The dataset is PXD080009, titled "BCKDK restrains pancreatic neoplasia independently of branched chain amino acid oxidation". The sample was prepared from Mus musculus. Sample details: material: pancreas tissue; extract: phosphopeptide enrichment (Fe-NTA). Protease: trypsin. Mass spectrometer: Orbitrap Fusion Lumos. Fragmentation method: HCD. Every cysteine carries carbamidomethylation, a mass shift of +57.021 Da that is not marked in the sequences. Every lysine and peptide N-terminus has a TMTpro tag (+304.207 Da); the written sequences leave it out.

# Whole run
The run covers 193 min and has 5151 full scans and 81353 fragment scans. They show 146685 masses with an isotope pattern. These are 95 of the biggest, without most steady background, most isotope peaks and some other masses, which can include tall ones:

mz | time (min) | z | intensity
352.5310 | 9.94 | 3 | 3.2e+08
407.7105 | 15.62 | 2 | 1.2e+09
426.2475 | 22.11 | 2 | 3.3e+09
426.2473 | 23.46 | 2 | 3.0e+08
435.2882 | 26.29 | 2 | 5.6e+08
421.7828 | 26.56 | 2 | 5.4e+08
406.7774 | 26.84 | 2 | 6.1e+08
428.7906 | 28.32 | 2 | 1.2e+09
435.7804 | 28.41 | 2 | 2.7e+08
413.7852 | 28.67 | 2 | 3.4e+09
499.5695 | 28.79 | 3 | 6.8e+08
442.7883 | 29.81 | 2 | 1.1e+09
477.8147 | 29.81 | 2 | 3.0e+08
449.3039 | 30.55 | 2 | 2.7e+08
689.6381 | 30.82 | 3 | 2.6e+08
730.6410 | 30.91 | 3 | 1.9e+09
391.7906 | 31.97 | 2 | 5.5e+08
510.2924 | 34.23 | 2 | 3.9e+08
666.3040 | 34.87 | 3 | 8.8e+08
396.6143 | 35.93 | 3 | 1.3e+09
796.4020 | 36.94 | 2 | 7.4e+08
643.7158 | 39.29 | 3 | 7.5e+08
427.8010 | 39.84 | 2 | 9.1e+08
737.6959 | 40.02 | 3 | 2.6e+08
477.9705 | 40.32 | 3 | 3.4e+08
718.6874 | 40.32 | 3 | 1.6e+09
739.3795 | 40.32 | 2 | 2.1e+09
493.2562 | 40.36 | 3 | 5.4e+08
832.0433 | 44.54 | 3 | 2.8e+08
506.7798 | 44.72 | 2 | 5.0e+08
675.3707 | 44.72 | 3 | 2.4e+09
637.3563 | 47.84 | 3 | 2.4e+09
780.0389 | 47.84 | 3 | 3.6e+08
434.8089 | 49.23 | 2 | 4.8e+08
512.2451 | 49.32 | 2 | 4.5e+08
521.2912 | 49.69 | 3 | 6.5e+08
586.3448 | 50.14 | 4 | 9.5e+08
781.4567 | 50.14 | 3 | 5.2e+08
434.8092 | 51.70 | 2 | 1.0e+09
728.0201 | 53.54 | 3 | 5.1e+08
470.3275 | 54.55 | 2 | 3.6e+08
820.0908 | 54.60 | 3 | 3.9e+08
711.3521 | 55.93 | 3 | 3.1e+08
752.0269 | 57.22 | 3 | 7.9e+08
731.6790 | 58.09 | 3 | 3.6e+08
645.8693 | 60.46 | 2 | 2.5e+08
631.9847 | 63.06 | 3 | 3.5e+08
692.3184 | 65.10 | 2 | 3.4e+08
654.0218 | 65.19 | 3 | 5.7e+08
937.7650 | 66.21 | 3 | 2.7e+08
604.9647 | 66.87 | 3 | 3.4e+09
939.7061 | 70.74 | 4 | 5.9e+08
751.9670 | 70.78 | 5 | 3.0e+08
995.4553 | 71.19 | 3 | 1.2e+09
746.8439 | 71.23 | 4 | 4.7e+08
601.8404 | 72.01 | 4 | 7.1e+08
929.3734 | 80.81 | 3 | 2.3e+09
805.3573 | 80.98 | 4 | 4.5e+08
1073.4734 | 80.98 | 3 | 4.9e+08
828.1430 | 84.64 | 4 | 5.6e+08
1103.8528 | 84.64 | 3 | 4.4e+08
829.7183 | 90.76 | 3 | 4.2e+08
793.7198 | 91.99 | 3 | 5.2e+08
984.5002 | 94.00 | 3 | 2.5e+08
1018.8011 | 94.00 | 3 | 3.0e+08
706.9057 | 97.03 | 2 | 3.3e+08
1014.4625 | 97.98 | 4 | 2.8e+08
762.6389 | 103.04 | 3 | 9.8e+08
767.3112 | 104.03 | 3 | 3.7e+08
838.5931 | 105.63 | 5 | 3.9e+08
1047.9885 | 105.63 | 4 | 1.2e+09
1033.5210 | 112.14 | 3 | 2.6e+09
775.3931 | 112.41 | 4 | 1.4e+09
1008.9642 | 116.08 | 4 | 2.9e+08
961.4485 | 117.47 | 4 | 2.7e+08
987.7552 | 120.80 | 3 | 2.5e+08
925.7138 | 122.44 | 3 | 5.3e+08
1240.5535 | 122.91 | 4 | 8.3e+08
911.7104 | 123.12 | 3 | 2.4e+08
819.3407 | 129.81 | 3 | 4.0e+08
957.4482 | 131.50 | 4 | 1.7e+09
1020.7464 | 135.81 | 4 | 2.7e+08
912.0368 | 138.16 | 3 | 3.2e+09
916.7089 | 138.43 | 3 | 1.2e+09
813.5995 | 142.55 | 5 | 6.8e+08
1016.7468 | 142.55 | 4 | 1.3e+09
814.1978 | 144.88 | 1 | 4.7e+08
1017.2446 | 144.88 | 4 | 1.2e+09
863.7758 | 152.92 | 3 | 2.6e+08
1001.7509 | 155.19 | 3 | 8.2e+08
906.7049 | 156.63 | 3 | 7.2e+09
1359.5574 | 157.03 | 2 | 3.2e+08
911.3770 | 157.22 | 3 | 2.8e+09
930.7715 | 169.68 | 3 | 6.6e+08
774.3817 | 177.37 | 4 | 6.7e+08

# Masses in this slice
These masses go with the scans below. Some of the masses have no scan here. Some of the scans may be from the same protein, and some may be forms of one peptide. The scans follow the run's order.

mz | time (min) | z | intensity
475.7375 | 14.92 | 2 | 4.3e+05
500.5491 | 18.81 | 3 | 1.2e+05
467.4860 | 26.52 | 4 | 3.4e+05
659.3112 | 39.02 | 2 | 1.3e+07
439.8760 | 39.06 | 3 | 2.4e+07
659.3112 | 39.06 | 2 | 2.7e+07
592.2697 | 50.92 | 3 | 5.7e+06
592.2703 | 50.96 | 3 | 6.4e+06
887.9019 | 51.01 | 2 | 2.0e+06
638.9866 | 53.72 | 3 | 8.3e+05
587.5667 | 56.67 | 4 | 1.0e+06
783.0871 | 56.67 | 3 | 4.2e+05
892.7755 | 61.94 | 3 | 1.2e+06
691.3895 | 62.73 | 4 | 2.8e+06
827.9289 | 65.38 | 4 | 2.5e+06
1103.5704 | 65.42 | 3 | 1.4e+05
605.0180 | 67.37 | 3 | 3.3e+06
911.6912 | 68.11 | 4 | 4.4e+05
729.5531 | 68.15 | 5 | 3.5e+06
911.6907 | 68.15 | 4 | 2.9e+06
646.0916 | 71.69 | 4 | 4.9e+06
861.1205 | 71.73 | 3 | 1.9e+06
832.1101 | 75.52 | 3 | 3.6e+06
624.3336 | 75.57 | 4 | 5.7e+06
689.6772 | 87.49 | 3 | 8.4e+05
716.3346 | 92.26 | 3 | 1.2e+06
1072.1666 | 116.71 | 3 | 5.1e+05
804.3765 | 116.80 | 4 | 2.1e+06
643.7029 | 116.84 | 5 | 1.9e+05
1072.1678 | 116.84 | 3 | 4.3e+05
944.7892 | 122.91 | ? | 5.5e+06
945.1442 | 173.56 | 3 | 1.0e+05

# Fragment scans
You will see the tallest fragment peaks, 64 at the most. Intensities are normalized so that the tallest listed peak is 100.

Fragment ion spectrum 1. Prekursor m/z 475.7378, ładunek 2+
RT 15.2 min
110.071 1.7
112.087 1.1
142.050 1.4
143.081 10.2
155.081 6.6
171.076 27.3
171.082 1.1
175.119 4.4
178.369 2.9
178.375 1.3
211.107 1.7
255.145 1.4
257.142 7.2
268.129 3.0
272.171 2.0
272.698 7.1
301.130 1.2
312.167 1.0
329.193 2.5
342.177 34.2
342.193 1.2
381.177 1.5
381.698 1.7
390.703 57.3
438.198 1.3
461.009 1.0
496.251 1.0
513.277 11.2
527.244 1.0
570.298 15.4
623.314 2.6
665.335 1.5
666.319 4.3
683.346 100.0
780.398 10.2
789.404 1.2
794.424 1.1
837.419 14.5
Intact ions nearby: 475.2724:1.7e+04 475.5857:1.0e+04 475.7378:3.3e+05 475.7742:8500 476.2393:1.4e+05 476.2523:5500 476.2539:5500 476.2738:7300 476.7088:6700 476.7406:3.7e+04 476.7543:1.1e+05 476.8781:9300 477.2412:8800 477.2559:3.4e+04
Top hit: not identified

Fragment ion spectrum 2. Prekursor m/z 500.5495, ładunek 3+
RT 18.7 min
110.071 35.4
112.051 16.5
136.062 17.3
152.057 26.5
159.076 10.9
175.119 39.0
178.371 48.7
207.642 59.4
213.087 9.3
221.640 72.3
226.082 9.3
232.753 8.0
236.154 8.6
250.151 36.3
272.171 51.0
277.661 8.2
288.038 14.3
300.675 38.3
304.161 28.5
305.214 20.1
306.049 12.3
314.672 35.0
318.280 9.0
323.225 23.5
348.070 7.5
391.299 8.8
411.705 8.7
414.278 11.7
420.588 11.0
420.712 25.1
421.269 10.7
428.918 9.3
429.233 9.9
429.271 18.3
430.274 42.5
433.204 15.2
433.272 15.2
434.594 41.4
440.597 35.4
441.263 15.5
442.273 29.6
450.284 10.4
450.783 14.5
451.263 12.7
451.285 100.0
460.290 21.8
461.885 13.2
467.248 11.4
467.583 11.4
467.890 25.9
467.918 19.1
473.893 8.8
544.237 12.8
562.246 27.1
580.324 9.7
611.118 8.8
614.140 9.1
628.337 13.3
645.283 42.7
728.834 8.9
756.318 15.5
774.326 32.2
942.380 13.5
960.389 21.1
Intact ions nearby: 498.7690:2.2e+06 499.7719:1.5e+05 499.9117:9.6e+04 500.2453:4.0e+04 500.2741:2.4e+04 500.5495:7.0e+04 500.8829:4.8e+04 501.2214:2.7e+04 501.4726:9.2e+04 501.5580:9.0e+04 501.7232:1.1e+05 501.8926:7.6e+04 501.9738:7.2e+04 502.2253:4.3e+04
Top hit: HGEET(ph)EEER, probability 99%
Peaks accounted for:
b1^2+: 221.640
y5-H3PO4: 645.283
y1: 175.119
b2^2+: 250.151
H immonium: 110.071
b3^2+: 314.672
y6-H3PO4: 774.326
b1: 442.273
y2: 304.161
y4: 562.246
p-H3PO4^3+: 467.890
b5-H3PO4^2+: 420.712
y8-H3PO4: 960.389
cleaved tag: 305.214
y3: 433.204
b3: 628.337
y4-H2O: 544.237
a1: 414.278

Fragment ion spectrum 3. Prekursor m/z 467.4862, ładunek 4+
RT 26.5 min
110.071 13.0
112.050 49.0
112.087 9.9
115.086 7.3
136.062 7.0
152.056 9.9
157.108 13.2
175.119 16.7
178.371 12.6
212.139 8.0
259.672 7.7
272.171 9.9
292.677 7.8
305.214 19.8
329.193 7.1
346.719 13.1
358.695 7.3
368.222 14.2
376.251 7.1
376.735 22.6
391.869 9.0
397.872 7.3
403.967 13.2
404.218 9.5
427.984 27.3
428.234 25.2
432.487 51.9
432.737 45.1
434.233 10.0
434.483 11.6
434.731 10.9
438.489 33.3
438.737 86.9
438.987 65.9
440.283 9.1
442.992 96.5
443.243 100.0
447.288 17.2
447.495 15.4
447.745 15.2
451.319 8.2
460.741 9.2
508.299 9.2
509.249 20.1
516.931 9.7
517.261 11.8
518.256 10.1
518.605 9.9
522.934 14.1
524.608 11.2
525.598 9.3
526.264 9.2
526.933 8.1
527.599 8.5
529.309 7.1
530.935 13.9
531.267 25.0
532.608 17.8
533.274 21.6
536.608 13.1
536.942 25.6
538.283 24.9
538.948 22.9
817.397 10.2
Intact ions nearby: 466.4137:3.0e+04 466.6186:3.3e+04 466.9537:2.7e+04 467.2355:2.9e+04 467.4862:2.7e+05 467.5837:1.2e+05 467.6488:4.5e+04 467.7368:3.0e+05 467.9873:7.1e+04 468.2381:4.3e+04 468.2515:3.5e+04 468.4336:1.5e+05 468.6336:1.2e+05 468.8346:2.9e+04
Top hit: GRGS(ph)EEDRAPRPR, probability 90%
Peaks accounted for:
p-H3PO4^4+ iso1: 443.243
p-H3PO4^4+: 442.992
y6^2+: 376.735
b7-H3PO4^2+: 509.249
cleaved tag: 305.214
y1: 175.119
y6-NH3^2+: 368.222
y1-H2O: 157.108
R-NH3 immonium: 112.087
y2: 272.171
y4-NH3: 508.299
b2^2+: 259.672

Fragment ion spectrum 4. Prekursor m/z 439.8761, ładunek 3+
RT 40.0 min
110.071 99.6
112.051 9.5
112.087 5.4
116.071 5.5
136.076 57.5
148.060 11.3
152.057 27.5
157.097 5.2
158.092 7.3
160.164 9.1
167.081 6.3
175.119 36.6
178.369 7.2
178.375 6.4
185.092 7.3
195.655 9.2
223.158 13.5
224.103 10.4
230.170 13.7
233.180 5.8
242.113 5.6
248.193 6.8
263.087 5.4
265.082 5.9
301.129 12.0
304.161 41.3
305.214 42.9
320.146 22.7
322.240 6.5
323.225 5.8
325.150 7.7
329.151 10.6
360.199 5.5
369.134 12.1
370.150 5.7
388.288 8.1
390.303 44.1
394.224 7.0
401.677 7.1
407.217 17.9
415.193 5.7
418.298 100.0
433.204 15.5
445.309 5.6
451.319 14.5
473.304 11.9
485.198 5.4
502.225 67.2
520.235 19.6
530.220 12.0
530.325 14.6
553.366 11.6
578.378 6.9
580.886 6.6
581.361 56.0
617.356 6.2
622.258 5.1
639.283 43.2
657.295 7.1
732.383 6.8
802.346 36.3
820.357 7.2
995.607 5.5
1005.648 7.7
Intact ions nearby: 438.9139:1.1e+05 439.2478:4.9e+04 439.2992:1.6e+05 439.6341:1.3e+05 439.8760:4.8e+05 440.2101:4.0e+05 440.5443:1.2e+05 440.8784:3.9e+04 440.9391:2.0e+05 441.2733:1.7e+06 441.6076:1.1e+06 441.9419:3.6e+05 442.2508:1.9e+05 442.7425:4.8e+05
Top hit: IYHS(ph)EER, probability 99%
Peaks accounted for:
b1: 418.298
H immonium: 110.071
y4-H3PO4: 502.225
Y immonium: 136.076
b2: 581.361
a1: 390.303
y5-H3PO4: 639.283
cleaved tag: 305.214
y2: 304.161
y1: 175.119
y6-H3PO4: 802.346
y5-H3PO4^2+: 320.146
p-H3PO4^3+: 407.217
y3: 433.204
y5^2+: 369.134
internal YH: 301.129
a2: 553.366
y1-NH3: 158.092
y6-H3PO4^2+: 401.677
b4-H3PO4^2+: 394.224
y3-H2O: 415.193
R-NH3 immonium: 112.087

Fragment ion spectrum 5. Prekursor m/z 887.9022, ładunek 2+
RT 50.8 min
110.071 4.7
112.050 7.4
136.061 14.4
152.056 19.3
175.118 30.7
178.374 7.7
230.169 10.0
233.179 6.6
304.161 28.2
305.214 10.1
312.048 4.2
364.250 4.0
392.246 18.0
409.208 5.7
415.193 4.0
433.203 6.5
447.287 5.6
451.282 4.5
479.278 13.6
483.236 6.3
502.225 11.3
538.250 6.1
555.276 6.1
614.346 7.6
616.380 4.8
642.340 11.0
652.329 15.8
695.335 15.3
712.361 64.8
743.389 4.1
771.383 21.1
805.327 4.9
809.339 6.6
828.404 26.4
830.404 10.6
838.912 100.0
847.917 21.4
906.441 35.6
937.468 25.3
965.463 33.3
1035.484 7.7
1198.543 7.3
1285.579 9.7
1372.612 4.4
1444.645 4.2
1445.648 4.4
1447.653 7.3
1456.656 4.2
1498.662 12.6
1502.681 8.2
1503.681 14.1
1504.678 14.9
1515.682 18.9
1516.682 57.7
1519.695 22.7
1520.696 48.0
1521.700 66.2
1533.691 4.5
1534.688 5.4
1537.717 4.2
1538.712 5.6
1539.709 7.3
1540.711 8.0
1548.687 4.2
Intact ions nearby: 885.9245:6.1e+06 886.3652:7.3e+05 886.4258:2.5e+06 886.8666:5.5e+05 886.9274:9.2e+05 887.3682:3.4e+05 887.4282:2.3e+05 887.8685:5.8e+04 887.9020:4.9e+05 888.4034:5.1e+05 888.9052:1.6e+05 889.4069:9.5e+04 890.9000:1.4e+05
Top hit: SSYEGHPLS(ph)EER, probability 99%
Peaks accounted for:
p-H3PO4^2+: 838.912
y6-H3PO4: 712.361
y8-H3PO4: 906.441
b6: 965.463
y1: 175.118
y2: 304.161
b5: 828.404
a6: 937.468
b4: 771.383
b1: 392.246
b2: 479.278
y4-H3PO4: 502.225
b3: 642.340
cleaved tag: 305.214
y11-H3PO4: 1285.579
y9-H3PO4: 1035.484
a3: 614.346
y10-H3PO4: 1198.543
y3: 433.203
b6^2+: 483.236
H immonium: 110.071
a2: 451.282
a4: 743.389
a1: 364.250
y3-H2O: 415.193

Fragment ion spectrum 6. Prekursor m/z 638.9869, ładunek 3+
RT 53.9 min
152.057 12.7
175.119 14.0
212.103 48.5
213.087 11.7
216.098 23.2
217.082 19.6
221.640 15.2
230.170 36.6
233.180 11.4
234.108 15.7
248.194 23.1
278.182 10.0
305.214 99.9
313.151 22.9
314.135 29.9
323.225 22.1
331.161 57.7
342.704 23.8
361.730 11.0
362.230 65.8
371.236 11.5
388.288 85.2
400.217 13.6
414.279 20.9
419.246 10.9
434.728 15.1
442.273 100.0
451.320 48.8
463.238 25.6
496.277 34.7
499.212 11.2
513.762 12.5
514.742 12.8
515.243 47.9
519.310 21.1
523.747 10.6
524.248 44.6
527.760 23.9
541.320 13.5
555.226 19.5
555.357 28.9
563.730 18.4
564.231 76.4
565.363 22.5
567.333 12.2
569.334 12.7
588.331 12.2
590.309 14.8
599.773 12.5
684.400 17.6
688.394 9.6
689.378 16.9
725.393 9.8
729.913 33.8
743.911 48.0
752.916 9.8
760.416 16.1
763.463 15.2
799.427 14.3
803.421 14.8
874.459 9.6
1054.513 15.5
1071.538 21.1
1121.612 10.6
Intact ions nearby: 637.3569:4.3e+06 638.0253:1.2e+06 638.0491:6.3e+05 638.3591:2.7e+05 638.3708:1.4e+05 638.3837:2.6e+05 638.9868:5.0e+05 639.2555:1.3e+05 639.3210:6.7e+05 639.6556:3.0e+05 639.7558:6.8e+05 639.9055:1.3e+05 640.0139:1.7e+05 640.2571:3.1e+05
Top hit: HIEDS(ph)GEKPNT, probability 99%
Peaks accounted for:
b1: 442.273
cleaved tag: 305.214
y3: 331.161
b8-H3PO4^2+: 743.911
y3-NH3: 314.135
b2: 555.357
b6-H3PO4^2+: 463.238
b7-H3PO4^2+: 527.760
b3^2+: 342.704
y2-H2O: 216.098
y3-H2O: 313.151
a1: 414.279
y2-NH3: 217.082
b3: 684.400
y2: 234.108
b7-H3PO4: 1054.513
y4: 763.463
b1^2+: 221.640
b5-H3PO4^2+: 434.728
b4: 799.427
b4^2+: 400.217
b2^2+: 278.182

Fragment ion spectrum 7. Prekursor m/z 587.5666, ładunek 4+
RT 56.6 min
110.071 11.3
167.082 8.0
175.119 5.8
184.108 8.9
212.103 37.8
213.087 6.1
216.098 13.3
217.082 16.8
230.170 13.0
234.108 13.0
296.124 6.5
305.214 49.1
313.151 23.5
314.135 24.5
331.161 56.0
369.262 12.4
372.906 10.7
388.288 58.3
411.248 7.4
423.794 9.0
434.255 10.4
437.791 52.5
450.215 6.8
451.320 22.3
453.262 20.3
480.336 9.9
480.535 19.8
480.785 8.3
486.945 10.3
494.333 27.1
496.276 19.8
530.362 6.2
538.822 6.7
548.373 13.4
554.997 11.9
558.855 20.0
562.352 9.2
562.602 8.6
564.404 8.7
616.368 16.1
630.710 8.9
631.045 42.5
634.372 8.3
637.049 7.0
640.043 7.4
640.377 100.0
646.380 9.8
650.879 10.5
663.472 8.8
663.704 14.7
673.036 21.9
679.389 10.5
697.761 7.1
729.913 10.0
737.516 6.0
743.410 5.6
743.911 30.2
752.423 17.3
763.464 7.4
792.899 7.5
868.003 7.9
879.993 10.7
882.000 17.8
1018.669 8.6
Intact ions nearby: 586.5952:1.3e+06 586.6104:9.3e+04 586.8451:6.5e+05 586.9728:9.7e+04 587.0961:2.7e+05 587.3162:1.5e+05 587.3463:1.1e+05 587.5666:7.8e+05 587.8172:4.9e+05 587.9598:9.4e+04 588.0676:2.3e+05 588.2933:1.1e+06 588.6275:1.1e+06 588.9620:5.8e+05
Relative to scan 6, this peptide measures about 432.30 Da heavier. Recurring here: scan 6's y2, y3 and y4. Moved by the same mass, divided by the ion's charge: scan 6's b1^2+ to 437.791 (b2^2+ here), b2^2+ to 494.333 (b3^2+ here), b3^2+ to 558.855 (b4^2+ here), b4^2+ to 616.368 (b5^2+ here).
Top hit: KHIEDS(ph)GEKPNT, probability 99%
Peaks accounted for:
y3: 331.161
b2^2+: 437.791
cleaved tag: 305.214
b8-H3PO4^2+: 743.911
b3^2+: 494.333
y3-NH3: 314.135
y3-H2O: 313.151
b9^3+: 673.036
b4^2+: 558.855
y2-NH3: 217.082
b5^2+: 616.368
y2-H2O: 216.098
y2: 234.108
b1^2+: 369.262
H immonium: 110.071
b4^3+: 372.906
b6-H3PO4^2+: 650.879
b7-H3PO4^2+: 679.389
b8^2+: 792.899
b5^3+: 411.248
y4: 763.464
b1: 737.516

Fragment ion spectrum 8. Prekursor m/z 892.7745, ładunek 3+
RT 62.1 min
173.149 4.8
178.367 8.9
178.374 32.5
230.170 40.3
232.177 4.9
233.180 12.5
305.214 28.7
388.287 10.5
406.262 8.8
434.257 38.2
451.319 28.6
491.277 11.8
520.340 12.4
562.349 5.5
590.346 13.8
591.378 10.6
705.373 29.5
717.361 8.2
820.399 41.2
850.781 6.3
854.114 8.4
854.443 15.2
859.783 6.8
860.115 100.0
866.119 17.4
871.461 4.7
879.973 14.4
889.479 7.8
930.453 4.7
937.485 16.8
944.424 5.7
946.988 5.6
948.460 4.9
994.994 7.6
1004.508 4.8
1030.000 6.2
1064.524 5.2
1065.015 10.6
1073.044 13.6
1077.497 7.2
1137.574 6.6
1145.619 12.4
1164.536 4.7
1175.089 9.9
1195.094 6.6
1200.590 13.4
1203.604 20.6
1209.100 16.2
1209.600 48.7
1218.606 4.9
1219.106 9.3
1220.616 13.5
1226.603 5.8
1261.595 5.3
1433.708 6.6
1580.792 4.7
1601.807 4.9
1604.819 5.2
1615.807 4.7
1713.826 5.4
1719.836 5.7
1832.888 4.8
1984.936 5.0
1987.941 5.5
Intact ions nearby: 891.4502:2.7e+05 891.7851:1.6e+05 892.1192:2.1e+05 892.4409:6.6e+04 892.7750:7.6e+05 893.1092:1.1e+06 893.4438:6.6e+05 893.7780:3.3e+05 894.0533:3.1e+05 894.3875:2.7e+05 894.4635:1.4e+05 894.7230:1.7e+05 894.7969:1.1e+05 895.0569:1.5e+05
Top hit: EGVDDQESLRPSNQQAS(ph)K, probability 99%
Peaks accounted for:
p-H3PO4^3+: 860.115
b5: 820.399
b1: 434.257
b4: 705.373
cleaved tag: 305.214
y1: 451.319
y14-H3PO4^2+: 937.485
y13-H3PO4^2+: 879.973
b3: 590.346
y17-H3PO4^2+: 1073.044
y8-H3PO4: 1145.619
y2-H3PO4: 520.340
b2: 491.277
y3-H3PO4: 591.378
a1: 406.262
b10^2+: 717.361
y15-H3PO4^2+: 994.994
b7: 1077.497
b10: 1433.708
b16^2+: 1030.000
a3: 562.349
b15: 1987.941
b13-H2O: 1713.826
b17-H3PO4^2+: 1064.524
b6: 948.460
b8: 1164.536
b14^2+: 930.453

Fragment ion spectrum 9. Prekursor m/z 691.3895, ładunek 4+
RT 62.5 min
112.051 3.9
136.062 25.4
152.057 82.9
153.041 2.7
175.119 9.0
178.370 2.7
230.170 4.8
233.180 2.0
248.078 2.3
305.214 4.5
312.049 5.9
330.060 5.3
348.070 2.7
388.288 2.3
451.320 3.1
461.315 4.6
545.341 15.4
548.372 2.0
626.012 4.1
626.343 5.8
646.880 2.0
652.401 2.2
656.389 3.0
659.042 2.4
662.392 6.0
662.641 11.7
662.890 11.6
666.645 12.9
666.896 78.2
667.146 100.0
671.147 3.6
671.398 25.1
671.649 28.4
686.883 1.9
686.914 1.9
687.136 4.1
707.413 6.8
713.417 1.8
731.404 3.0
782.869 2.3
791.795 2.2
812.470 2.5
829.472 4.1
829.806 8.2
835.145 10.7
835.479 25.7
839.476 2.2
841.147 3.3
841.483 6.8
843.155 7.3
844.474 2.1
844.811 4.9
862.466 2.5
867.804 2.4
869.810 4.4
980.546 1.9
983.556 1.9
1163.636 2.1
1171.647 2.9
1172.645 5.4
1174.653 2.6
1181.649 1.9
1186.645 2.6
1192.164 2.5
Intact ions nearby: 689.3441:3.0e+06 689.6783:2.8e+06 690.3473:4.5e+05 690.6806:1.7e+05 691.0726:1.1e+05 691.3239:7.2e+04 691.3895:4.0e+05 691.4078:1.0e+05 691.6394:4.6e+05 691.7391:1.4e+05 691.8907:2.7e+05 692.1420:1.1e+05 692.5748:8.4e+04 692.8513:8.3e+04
Top hit: RPSPKES(ph)KEADVATVR, probability 65% or RPS(ph)PKESKEADVATVR, probability 25%
The fragments leave the site open.
Fragments explained for the leading candidate:
p-H3PO4^4+ iso1: 667.146
p-H3PO4^4+: 666.896
y5: 545.341
y1: 175.119
b1: 461.315
cleaved tag: 305.214
p-NH3^4+: 687.136
y7: 731.404
b6^2+: 652.401
y9^2+: 646.880
b7-H3PO4^2+: 686.914
p-H2O^4+: 686.883

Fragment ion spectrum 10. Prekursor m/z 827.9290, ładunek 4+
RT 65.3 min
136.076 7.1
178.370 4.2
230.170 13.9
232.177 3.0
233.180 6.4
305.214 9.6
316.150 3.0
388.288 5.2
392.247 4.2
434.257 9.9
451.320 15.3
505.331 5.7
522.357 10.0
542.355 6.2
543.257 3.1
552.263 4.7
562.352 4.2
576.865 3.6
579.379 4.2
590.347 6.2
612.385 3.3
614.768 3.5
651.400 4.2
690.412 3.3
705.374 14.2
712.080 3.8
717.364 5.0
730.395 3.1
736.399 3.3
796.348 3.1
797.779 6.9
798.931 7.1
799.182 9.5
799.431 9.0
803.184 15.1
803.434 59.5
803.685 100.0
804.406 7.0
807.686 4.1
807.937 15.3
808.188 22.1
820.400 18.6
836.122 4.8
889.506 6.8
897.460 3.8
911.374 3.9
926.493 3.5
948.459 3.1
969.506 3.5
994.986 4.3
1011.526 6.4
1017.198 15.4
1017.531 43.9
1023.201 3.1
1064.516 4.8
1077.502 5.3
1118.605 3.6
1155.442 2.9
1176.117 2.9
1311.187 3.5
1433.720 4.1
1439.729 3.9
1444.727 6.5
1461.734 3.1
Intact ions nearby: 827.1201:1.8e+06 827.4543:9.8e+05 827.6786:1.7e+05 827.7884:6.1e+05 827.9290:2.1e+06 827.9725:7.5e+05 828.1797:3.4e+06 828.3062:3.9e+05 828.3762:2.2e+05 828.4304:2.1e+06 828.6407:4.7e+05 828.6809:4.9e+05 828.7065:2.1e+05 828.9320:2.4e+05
Relative to scan 8, the neutral mass is about 632.39 Da heavier. Shared peaks include that scan's b3, b4, b5, b6, b7, b10, b10^2+ and y1.
Top hit: EGVDDQESLRPSNQQAS(ph)KEAK, probability 98%
Peaks accounted for:
p-H3PO4^4+ iso1: 803.685
p-H3PO4^4+: 803.434
b5: 820.400
y1: 451.320
b4: 705.374
y2: 522.357
b1: 434.257
cleaved tag: 305.214
y11-H3PO4^2+: 889.506
y4^2+: 542.355
b3: 590.347
y2-NH3: 505.331
b7: 1077.502
b10^2+: 717.364
b17-H3PO4^2+: 1064.516
a3: 562.352
y3: 651.400
b10: 1433.720
y5-H3PO4^2+: 576.865
y18-H3PO4^2+: 1311.187
y6-H3PO4^2+: 612.385
b6: 948.459

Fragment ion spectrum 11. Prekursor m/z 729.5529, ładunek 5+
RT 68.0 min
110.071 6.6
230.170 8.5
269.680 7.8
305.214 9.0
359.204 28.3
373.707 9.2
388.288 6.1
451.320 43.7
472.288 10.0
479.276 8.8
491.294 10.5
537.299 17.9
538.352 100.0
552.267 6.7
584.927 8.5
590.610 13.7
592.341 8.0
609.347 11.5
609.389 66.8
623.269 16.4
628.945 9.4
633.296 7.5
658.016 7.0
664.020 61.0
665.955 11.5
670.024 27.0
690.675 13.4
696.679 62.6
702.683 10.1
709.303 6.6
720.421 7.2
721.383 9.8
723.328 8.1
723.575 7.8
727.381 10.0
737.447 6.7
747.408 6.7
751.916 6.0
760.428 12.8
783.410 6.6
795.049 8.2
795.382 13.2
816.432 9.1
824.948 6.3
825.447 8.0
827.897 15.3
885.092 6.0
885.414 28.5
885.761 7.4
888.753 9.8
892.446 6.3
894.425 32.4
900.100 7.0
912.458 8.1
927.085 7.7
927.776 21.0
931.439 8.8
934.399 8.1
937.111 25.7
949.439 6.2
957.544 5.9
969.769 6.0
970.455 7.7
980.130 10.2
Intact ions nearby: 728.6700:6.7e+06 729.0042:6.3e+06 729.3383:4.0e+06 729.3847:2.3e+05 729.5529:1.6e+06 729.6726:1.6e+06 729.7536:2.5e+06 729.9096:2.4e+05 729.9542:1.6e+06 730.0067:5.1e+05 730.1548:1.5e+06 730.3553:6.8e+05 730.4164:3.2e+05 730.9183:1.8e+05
Top hit: WTEGGGHS(ph)REGVDDQESLRPSNQQASK, probability 99%
Peaks accounted for:
y2: 538.352
y3: 609.389
y1: 451.320
b14-H3PO4^2+: 885.414
y22^3+: 937.111
b14^3+: 623.269
b13-H3PO4^2+: 827.897
y11^2+: 760.428
b15^3+: 665.955
b1: 491.294
b3: 721.383
y12-NH3^2+: 816.432
cleaved tag: 305.214
b13^3+: 584.927
b14^2+: 934.399
y12^2+ iso1: 825.447
b2: 592.341
y2^2+: 269.680
b22^3+: 927.085
y4-NH3: 720.421
y4: 737.447
H immonium: 110.071
y12^2+: 824.948
b6: 892.446
b15-H3PO4^2+: 949.439
b23^3+: 969.769
y11-NH3^2+: 751.916

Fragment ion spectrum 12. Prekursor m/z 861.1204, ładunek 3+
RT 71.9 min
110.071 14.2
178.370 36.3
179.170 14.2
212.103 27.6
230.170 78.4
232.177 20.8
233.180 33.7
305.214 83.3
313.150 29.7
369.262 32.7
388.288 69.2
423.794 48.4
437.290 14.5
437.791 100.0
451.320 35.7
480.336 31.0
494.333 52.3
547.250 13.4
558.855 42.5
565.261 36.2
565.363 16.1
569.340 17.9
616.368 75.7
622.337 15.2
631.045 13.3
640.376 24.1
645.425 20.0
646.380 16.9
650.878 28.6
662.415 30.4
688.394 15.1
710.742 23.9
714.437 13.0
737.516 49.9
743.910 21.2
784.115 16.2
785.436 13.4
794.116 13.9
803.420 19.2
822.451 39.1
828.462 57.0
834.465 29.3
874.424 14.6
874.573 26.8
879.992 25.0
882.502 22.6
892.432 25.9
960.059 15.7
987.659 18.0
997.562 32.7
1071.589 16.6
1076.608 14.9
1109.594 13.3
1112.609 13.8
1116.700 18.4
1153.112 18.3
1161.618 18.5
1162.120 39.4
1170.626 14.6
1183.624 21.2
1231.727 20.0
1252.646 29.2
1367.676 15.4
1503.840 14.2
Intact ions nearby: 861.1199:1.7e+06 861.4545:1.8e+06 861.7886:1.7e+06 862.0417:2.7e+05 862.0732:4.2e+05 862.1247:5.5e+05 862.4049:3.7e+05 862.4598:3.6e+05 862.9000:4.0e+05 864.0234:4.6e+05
Against scan 7, this peptide measures about 234.10 Da heavier. The peaks in common include that scan's b1, b1^2+, b2^2+, b3^2+, b4^2+ and b5^2+. Moved by the same mass: that scan's y3 to 565.261 (y5 here), y4 to 997.562 (y6 here).
Top hit: KHIEDS(ph)GEKPNTFS, probability 99%
Peaks accounted for:
b2^2+: 437.791
cleaved tag: 305.214
b5^2+: 616.368
p-H3PO4^3+: 828.462
b3^2+: 494.333
b1: 737.516
b4^2+: 558.855
y5: 565.261
b1^2+: 369.262
y6: 997.562
internal PNT: 313.150
y9-H3PO4: 1252.646
b6-H3PO4^2+: 650.878
internal PN: 212.103
b2: 874.573
b8-H3PO4^2+: 743.910
y8: 1183.624
b5: 1231.727
b4: 1116.700
b3: 987.659
b9-H3PO4^2+: 960.059
y10-H3PO4: 1367.676
H immonium: 110.071
y5-H2O: 547.250

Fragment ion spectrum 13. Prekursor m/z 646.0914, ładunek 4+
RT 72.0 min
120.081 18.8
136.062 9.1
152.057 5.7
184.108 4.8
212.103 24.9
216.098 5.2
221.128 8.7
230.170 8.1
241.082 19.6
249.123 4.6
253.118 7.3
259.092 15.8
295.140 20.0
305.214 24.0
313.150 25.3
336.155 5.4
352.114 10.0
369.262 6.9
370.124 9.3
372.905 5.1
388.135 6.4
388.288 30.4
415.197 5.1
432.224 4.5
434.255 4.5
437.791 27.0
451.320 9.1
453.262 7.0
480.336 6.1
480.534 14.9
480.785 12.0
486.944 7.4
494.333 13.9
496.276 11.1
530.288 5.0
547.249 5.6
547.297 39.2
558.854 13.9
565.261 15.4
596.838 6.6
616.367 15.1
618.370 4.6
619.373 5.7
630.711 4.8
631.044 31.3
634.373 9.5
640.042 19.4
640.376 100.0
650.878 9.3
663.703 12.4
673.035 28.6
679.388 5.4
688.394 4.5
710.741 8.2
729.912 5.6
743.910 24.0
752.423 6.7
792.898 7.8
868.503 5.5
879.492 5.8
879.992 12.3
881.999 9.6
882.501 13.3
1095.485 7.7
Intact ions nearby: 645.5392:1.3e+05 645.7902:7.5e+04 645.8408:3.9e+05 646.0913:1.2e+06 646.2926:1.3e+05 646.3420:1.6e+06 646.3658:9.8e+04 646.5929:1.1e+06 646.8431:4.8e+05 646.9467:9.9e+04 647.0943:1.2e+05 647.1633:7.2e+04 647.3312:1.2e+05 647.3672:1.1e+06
The same neutral mass as scan 12, in a different charge state and at about the same time. Shared peaks include that scan's b1^2+, b2^2+, b3^2+, b4^2+, b5^2+ and y5.
Top hit: KHIEDS(ph)GEKPNTFS, probability 99%
Peaks accounted for:
b9^3+: 673.035
b2^2+: 437.791
internal PNT: 313.150
cleaved tag: 305.214
b8-H3PO4^2+: 743.910
internal PNT-H2O: 295.140
F immonium: 120.081
y5: 565.261
b5^2+: 616.367
b3^2+: 494.333
b4^2+: 558.854
b6-H3PO4^2+: 650.878
b8^2+: 792.898
y2: 253.118
b1^2+: 369.262
internal GEK: 619.373
y5-H2O: 547.249
b7-H3PO4^2+: 679.388
y3-H2O: 336.155
b4^3+: 372.905

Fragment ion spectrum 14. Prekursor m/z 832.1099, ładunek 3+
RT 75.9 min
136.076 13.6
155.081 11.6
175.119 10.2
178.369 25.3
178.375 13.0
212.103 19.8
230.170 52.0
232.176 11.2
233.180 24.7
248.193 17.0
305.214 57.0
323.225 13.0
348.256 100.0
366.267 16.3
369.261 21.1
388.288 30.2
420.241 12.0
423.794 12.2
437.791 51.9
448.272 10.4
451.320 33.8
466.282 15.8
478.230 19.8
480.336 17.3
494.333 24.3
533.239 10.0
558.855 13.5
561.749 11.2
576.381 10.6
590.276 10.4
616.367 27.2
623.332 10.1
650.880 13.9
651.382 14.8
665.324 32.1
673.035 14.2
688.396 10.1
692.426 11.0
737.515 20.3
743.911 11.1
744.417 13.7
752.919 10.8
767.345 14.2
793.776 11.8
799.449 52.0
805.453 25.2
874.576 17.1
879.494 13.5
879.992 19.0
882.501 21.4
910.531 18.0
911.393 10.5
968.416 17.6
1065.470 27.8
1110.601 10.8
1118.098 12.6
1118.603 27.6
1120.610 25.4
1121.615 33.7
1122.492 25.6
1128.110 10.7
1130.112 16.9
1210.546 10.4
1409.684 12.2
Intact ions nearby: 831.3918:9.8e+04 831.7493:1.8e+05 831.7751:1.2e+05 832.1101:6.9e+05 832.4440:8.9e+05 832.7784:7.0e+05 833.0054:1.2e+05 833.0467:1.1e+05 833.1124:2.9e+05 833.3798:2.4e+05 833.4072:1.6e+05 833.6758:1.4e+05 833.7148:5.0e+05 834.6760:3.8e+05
Compared with scan 13, the neutral mass is about 87.03 Da lighter. The peaks in common include scan 13's b1^2+, b2^2+, b3^2+, b4^2+ and b5^2+. Shifted by that mass: scan 13's y5 to 478.230 (y4 here).
Top hit: KHIEDS(ph)GEKPNTF, probability 99%
Peaks accounted for:
cleaved tag: 305.214
p-H3PO4^3+: 799.449
b2^2+: 437.791
b5^2+: 616.367
b3^2+: 494.333
b1^2+: 369.261
b1: 737.515
y4: 478.230
y5: 910.531
b2: 874.576
b6-H3PO4^2+ iso1: 651.382
b6-H3PO4^2+: 650.880
b8-H3PO4^2+ iso1: 744.417
b4^2+: 558.855
y10-H3PO4: 1409.684
b8-H3PO4^2+: 743.911

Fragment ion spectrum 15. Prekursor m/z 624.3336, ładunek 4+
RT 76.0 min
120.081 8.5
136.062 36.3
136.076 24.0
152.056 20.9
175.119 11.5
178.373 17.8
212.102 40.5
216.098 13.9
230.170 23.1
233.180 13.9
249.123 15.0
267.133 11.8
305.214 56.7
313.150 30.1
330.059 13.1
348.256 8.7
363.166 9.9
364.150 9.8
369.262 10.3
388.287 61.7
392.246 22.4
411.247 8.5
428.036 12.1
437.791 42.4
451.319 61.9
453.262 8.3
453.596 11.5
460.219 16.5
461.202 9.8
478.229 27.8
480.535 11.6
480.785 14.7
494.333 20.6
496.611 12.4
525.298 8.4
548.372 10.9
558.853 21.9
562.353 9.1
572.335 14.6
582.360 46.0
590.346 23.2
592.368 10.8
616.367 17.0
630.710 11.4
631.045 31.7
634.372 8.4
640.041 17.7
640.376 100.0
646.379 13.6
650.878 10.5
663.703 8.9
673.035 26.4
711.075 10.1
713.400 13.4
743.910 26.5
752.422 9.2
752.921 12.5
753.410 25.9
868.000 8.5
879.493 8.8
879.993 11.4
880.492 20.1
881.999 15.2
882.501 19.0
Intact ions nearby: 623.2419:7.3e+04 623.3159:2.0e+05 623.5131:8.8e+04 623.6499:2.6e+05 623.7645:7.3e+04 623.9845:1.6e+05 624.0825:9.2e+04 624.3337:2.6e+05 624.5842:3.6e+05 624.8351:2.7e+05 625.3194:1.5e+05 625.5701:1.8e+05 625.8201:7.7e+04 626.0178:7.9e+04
Same neutral mass as scan 14, in a different charge state and at about the same time. The peaks in common include that scan's b1^2+, b2^2+, b3^2+, b4^2+, b5^2+ and y4.
Top hit: KHIEDS(ph)GEKPNTF, probability 99%
Peaks accounted for:
cleaved tag: 305.214
b2^2+: 437.791
internal PNT: 313.150
y4: 478.229
b8-H3PO4^2+: 743.910
b9^3+: 673.035
b4^2+: 558.853
b3^2+: 494.333
b5^2+: 616.367
y4-H2O: 460.219
y2-H2O: 249.123
y2: 267.133
b6-H3PO4^2+: 650.878
b1^2+: 369.262
y3-H2O: 363.166
y3-NH3: 364.150
y4-NH3: 461.202
b5^3+: 411.247
F immonium: 120.081

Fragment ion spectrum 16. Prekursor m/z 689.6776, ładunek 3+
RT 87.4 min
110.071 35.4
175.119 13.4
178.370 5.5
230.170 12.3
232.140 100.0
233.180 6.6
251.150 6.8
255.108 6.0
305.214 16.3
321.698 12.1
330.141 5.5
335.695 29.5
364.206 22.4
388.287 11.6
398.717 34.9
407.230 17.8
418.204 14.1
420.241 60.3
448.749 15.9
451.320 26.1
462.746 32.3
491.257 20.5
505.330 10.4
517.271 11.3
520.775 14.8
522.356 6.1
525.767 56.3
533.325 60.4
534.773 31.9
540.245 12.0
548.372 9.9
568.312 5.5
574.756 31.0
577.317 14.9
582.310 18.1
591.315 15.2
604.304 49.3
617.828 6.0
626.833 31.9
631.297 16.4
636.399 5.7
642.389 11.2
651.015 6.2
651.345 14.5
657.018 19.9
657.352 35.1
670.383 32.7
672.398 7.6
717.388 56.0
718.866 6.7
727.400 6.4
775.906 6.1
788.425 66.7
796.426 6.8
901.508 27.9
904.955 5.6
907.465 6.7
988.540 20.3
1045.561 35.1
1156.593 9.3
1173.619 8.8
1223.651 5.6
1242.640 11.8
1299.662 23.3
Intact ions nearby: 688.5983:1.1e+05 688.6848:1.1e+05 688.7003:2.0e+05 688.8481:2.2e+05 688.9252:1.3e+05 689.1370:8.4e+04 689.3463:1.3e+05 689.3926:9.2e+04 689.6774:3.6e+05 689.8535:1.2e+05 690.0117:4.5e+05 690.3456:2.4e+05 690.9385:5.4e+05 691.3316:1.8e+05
Top hit: DLHGS(ph)QGSLALSVADGR, probability 99%
Peaks accounted for:
y2: 232.140
y8: 788.425
b2: 533.325
b1: 420.241
y7: 717.388
y6: 604.304
H immonium: 110.071
y11: 1045.561
p-H3PO4^3+ iso1: 657.352
b5-H3PO4^2+: 398.717
b3: 670.383
b6-H3PO4^2+: 462.746
b8-H3PO4^2+: 534.773
b10-H3PO4^2+: 626.833
b8-H2O^2+: 574.756
b3^2+: 335.695
y9: 901.508
y14-H3PO4: 1299.662
b4^2+: 364.206
b7-H3PO4^2+: 491.257
y10: 988.540
p-H3PO4^3+: 657.018
b9-H2O^2+: 631.297
cleaved tag: 305.214
b9-H3PO4^2+: 591.315
y4: 418.204
y1: 175.119
b7^2+: 540.245
y13-H3PO4: 1242.640
y5: 517.271
a3: 642.389
a2: 505.330
y12-NH3: 1156.593
y12: 1173.619
internal LH: 251.150
b5-H3PO4: 796.426
y15-H3PO4^2+: 718.866
b4: 727.400
y3-NH3: 330.141

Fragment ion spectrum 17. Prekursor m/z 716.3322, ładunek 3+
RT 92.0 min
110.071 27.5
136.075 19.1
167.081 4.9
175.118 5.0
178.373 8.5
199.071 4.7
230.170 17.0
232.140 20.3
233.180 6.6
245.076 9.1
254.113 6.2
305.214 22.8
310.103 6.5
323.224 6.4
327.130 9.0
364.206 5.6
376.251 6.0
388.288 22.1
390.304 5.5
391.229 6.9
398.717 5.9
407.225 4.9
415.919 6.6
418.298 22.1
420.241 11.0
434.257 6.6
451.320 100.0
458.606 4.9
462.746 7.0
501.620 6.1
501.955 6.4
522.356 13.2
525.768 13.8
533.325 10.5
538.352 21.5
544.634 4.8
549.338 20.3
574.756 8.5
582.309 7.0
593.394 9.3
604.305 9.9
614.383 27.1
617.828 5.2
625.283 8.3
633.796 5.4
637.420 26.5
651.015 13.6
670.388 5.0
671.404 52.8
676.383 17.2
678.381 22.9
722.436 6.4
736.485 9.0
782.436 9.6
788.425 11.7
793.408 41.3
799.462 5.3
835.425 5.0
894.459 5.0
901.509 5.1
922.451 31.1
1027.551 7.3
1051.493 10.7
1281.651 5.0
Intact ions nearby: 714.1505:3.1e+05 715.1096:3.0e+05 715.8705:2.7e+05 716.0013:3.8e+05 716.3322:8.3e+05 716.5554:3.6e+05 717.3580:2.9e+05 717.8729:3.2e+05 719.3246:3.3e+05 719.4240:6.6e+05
Compared with scan 16, this peptide measures about 79.96 Da heavier. Shared peaks include that scan's b2, b3, b4^2+, y1, y2, y6, y8 and y9.
Top hit: DLHGS(ph)QGS(ph)LALSVADGR, probability 99%
Peaks accounted for:
H immonium: 110.071
cleaved tag: 305.214
y2: 232.140
y8: 788.425
b1: 420.241
b2: 533.325
y6: 604.305
b8-H3PO4^2+: 574.756
y11-H3PO4: 1027.551
b6-H3PO4^2+: 462.746
b5-H3PO4^2+: 398.717
b4^2+: 364.206
y9: 901.509
b3: 670.388
y1: 175.118
Apparently also in the isolation window: LMEDEET(ph)DQGYK [z=3] - y1 451.320, b2 549.338, y2 614.383, y3 671.404, b3 678.381, b4 793.408, y4 799.462, b5 922.451, b6 1051.493

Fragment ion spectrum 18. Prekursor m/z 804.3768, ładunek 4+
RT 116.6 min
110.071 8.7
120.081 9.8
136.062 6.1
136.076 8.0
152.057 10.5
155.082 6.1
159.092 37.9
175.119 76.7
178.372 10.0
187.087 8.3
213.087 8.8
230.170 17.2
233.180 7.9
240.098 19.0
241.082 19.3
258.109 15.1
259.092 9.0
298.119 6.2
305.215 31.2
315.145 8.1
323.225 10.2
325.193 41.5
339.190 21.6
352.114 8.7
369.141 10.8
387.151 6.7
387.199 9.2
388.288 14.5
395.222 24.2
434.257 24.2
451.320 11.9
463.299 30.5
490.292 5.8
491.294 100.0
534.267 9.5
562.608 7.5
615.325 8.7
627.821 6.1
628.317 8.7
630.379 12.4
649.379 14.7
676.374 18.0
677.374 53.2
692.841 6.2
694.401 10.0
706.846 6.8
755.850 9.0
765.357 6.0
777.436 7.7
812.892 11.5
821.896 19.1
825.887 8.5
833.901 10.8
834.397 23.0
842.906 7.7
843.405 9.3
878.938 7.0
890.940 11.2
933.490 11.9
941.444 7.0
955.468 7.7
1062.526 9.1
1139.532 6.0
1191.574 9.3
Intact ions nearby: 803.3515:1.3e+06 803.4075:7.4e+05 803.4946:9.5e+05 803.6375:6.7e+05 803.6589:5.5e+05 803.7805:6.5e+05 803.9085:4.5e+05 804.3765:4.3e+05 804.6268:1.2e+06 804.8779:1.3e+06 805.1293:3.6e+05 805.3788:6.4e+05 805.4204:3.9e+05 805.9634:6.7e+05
Top hit: WWQQEEQLGPEES(ph)REEVRFPDR, probability 90%
Peaks accounted for:
b1: 491.294
y1: 175.119
b2: 677.374
W immonium: 159.092
cleaved tag: 305.215
a1: 463.299
y6^2+: 395.222
internal EE-H2O: 241.082
internal QE-H2O: 240.098
internal QE: 258.109
a2: 649.379
b4: 933.490
internal QEE-H2O: 369.141
F immonium: 120.081
y4: 534.267
b6: 1191.574
y14-H3PO4^2+ iso1: 843.405
y3: 387.199
b5: 1062.526
internal EE: 259.092
internal PD: 213.087
internal WQ: 315.145
a3: 777.436
y14-H3PO4^2+: 842.906
internal QEE: 387.151
internal GP: 155.082

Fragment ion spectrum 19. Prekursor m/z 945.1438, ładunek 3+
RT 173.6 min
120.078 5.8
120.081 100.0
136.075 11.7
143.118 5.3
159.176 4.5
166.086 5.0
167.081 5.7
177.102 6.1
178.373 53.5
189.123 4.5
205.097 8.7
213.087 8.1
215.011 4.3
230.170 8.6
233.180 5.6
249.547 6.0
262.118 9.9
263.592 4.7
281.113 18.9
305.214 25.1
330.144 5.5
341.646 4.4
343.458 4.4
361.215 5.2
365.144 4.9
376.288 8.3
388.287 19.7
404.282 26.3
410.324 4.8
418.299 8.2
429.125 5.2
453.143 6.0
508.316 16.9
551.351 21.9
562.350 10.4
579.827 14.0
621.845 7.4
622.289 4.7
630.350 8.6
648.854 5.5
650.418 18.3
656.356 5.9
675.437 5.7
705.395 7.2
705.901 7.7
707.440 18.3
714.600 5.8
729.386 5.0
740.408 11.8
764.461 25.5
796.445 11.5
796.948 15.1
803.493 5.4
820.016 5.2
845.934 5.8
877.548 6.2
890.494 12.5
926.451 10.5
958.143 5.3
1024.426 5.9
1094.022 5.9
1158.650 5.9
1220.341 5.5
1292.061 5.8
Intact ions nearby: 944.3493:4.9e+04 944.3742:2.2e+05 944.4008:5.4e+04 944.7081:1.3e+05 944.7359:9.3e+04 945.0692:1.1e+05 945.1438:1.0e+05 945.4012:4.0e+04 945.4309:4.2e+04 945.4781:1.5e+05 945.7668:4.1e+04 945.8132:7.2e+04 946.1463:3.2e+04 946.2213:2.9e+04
Top hit: VFVGGLS(ph)PDTSEEQIKEYF, probability 99%
Peaks accounted for:
F immonium: 120.081
b1: 404.282
b5: 764.461
cleaved tag: 305.214
b2: 551.351
b4: 707.440
b3: 650.418
y4: 890.494
Y immonium: 136.075
a1: 376.288
b6: 877.548
b9-H3PO4: 1158.650
internal IKE: 675.437
internal EQIK: 803.493
y1: 166.086

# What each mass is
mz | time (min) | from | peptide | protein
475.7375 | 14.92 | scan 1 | not assigned | -
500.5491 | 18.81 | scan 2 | HGEET(ph)EEER | Chgb
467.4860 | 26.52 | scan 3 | GRGS(ph)EEDRAPRPR | Chgb
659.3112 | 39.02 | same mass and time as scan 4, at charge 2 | IYHS(ph)EER | Chgb
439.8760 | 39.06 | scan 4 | IYHS(ph)EER | Chgb
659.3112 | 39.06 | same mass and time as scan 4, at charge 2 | IYHS(ph)EER | Chgb
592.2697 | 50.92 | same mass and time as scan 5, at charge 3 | SSYEGHPLS(ph)EER | Chgb
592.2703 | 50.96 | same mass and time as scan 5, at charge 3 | SSYEGHPLS(ph)EER | Chgb
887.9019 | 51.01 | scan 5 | SSYEGHPLS(ph)EER | Chgb
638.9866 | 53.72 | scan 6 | HIEDS(ph)GEKPNT | Chgb
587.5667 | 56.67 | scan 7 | KHIEDS(ph)GEKPNT | Chgb
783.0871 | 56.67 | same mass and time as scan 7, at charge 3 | KHIEDS(ph)GEKPNT | Chgb
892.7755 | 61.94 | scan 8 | EGVDDQESLRPSNQQAS(ph)K | Chgb
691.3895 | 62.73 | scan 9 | RPSPKES(ph)KEADVATVR (site uncertain) | Chgb
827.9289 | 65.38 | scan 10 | EGVDDQESLRPSNQQAS(ph)KEAK | Chgb
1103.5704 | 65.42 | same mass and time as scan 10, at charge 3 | EGVDDQESLRPSNQQAS(ph)KEAK | Chgb
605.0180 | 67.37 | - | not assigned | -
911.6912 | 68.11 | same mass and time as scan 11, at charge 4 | WTEGGGHS(ph)REGVDDQESLRPSNQQASK | Chgb
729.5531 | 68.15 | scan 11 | WTEGGGHS(ph)REGVDDQESLRPSNQQASK | Chgb
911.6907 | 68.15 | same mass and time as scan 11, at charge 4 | WTEGGGHS(ph)REGVDDQESLRPSNQQASK | Chgb
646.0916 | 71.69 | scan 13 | KHIEDS(ph)GEKPNTFS | Chgb
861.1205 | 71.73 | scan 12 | KHIEDS(ph)GEKPNTFS | Chgb
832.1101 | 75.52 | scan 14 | KHIEDS(ph)GEKPNTF | Chgb
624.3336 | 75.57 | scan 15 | KHIEDS(ph)GEKPNTF | Chgb
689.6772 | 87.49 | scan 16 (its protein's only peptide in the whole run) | DLHGS(ph)QGSLALSVADGR | Erbin (rests on one peptide)
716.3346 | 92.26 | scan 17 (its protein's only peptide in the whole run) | DLHGS(ph)QGS(ph)LALSVADGR | Erbin (rests on one peptide)
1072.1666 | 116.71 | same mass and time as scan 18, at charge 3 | WWQQEEQLGPEES(ph)REEVRFPDR | Chgb
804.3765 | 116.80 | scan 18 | WWQQEEQLGPEES(ph)REEVRFPDR | Chgb
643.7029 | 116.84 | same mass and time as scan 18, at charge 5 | WWQQEEQLGPEES(ph)REEVRFPDR | Chgb
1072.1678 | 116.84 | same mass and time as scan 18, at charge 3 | WWQQEEQLGPEES(ph)REEVRFPDR | Chgb
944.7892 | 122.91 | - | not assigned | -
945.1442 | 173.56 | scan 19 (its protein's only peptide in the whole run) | VFVGGLS(ph)PDTSEEQIKEYF | Hnrnpdl (rests on one peptide)

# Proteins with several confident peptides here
- Scans 2, 3, 4, 5, 6, 7, 8, 9, 10, 11, 12, 13, 14, 15 and 18: 13 peptides of Secretogranin-1 (Chgb, P16014). These scans cover residues 122-158, 185-198, 300-327, 362-374, 399-407 and 481-502 of its 677 residues.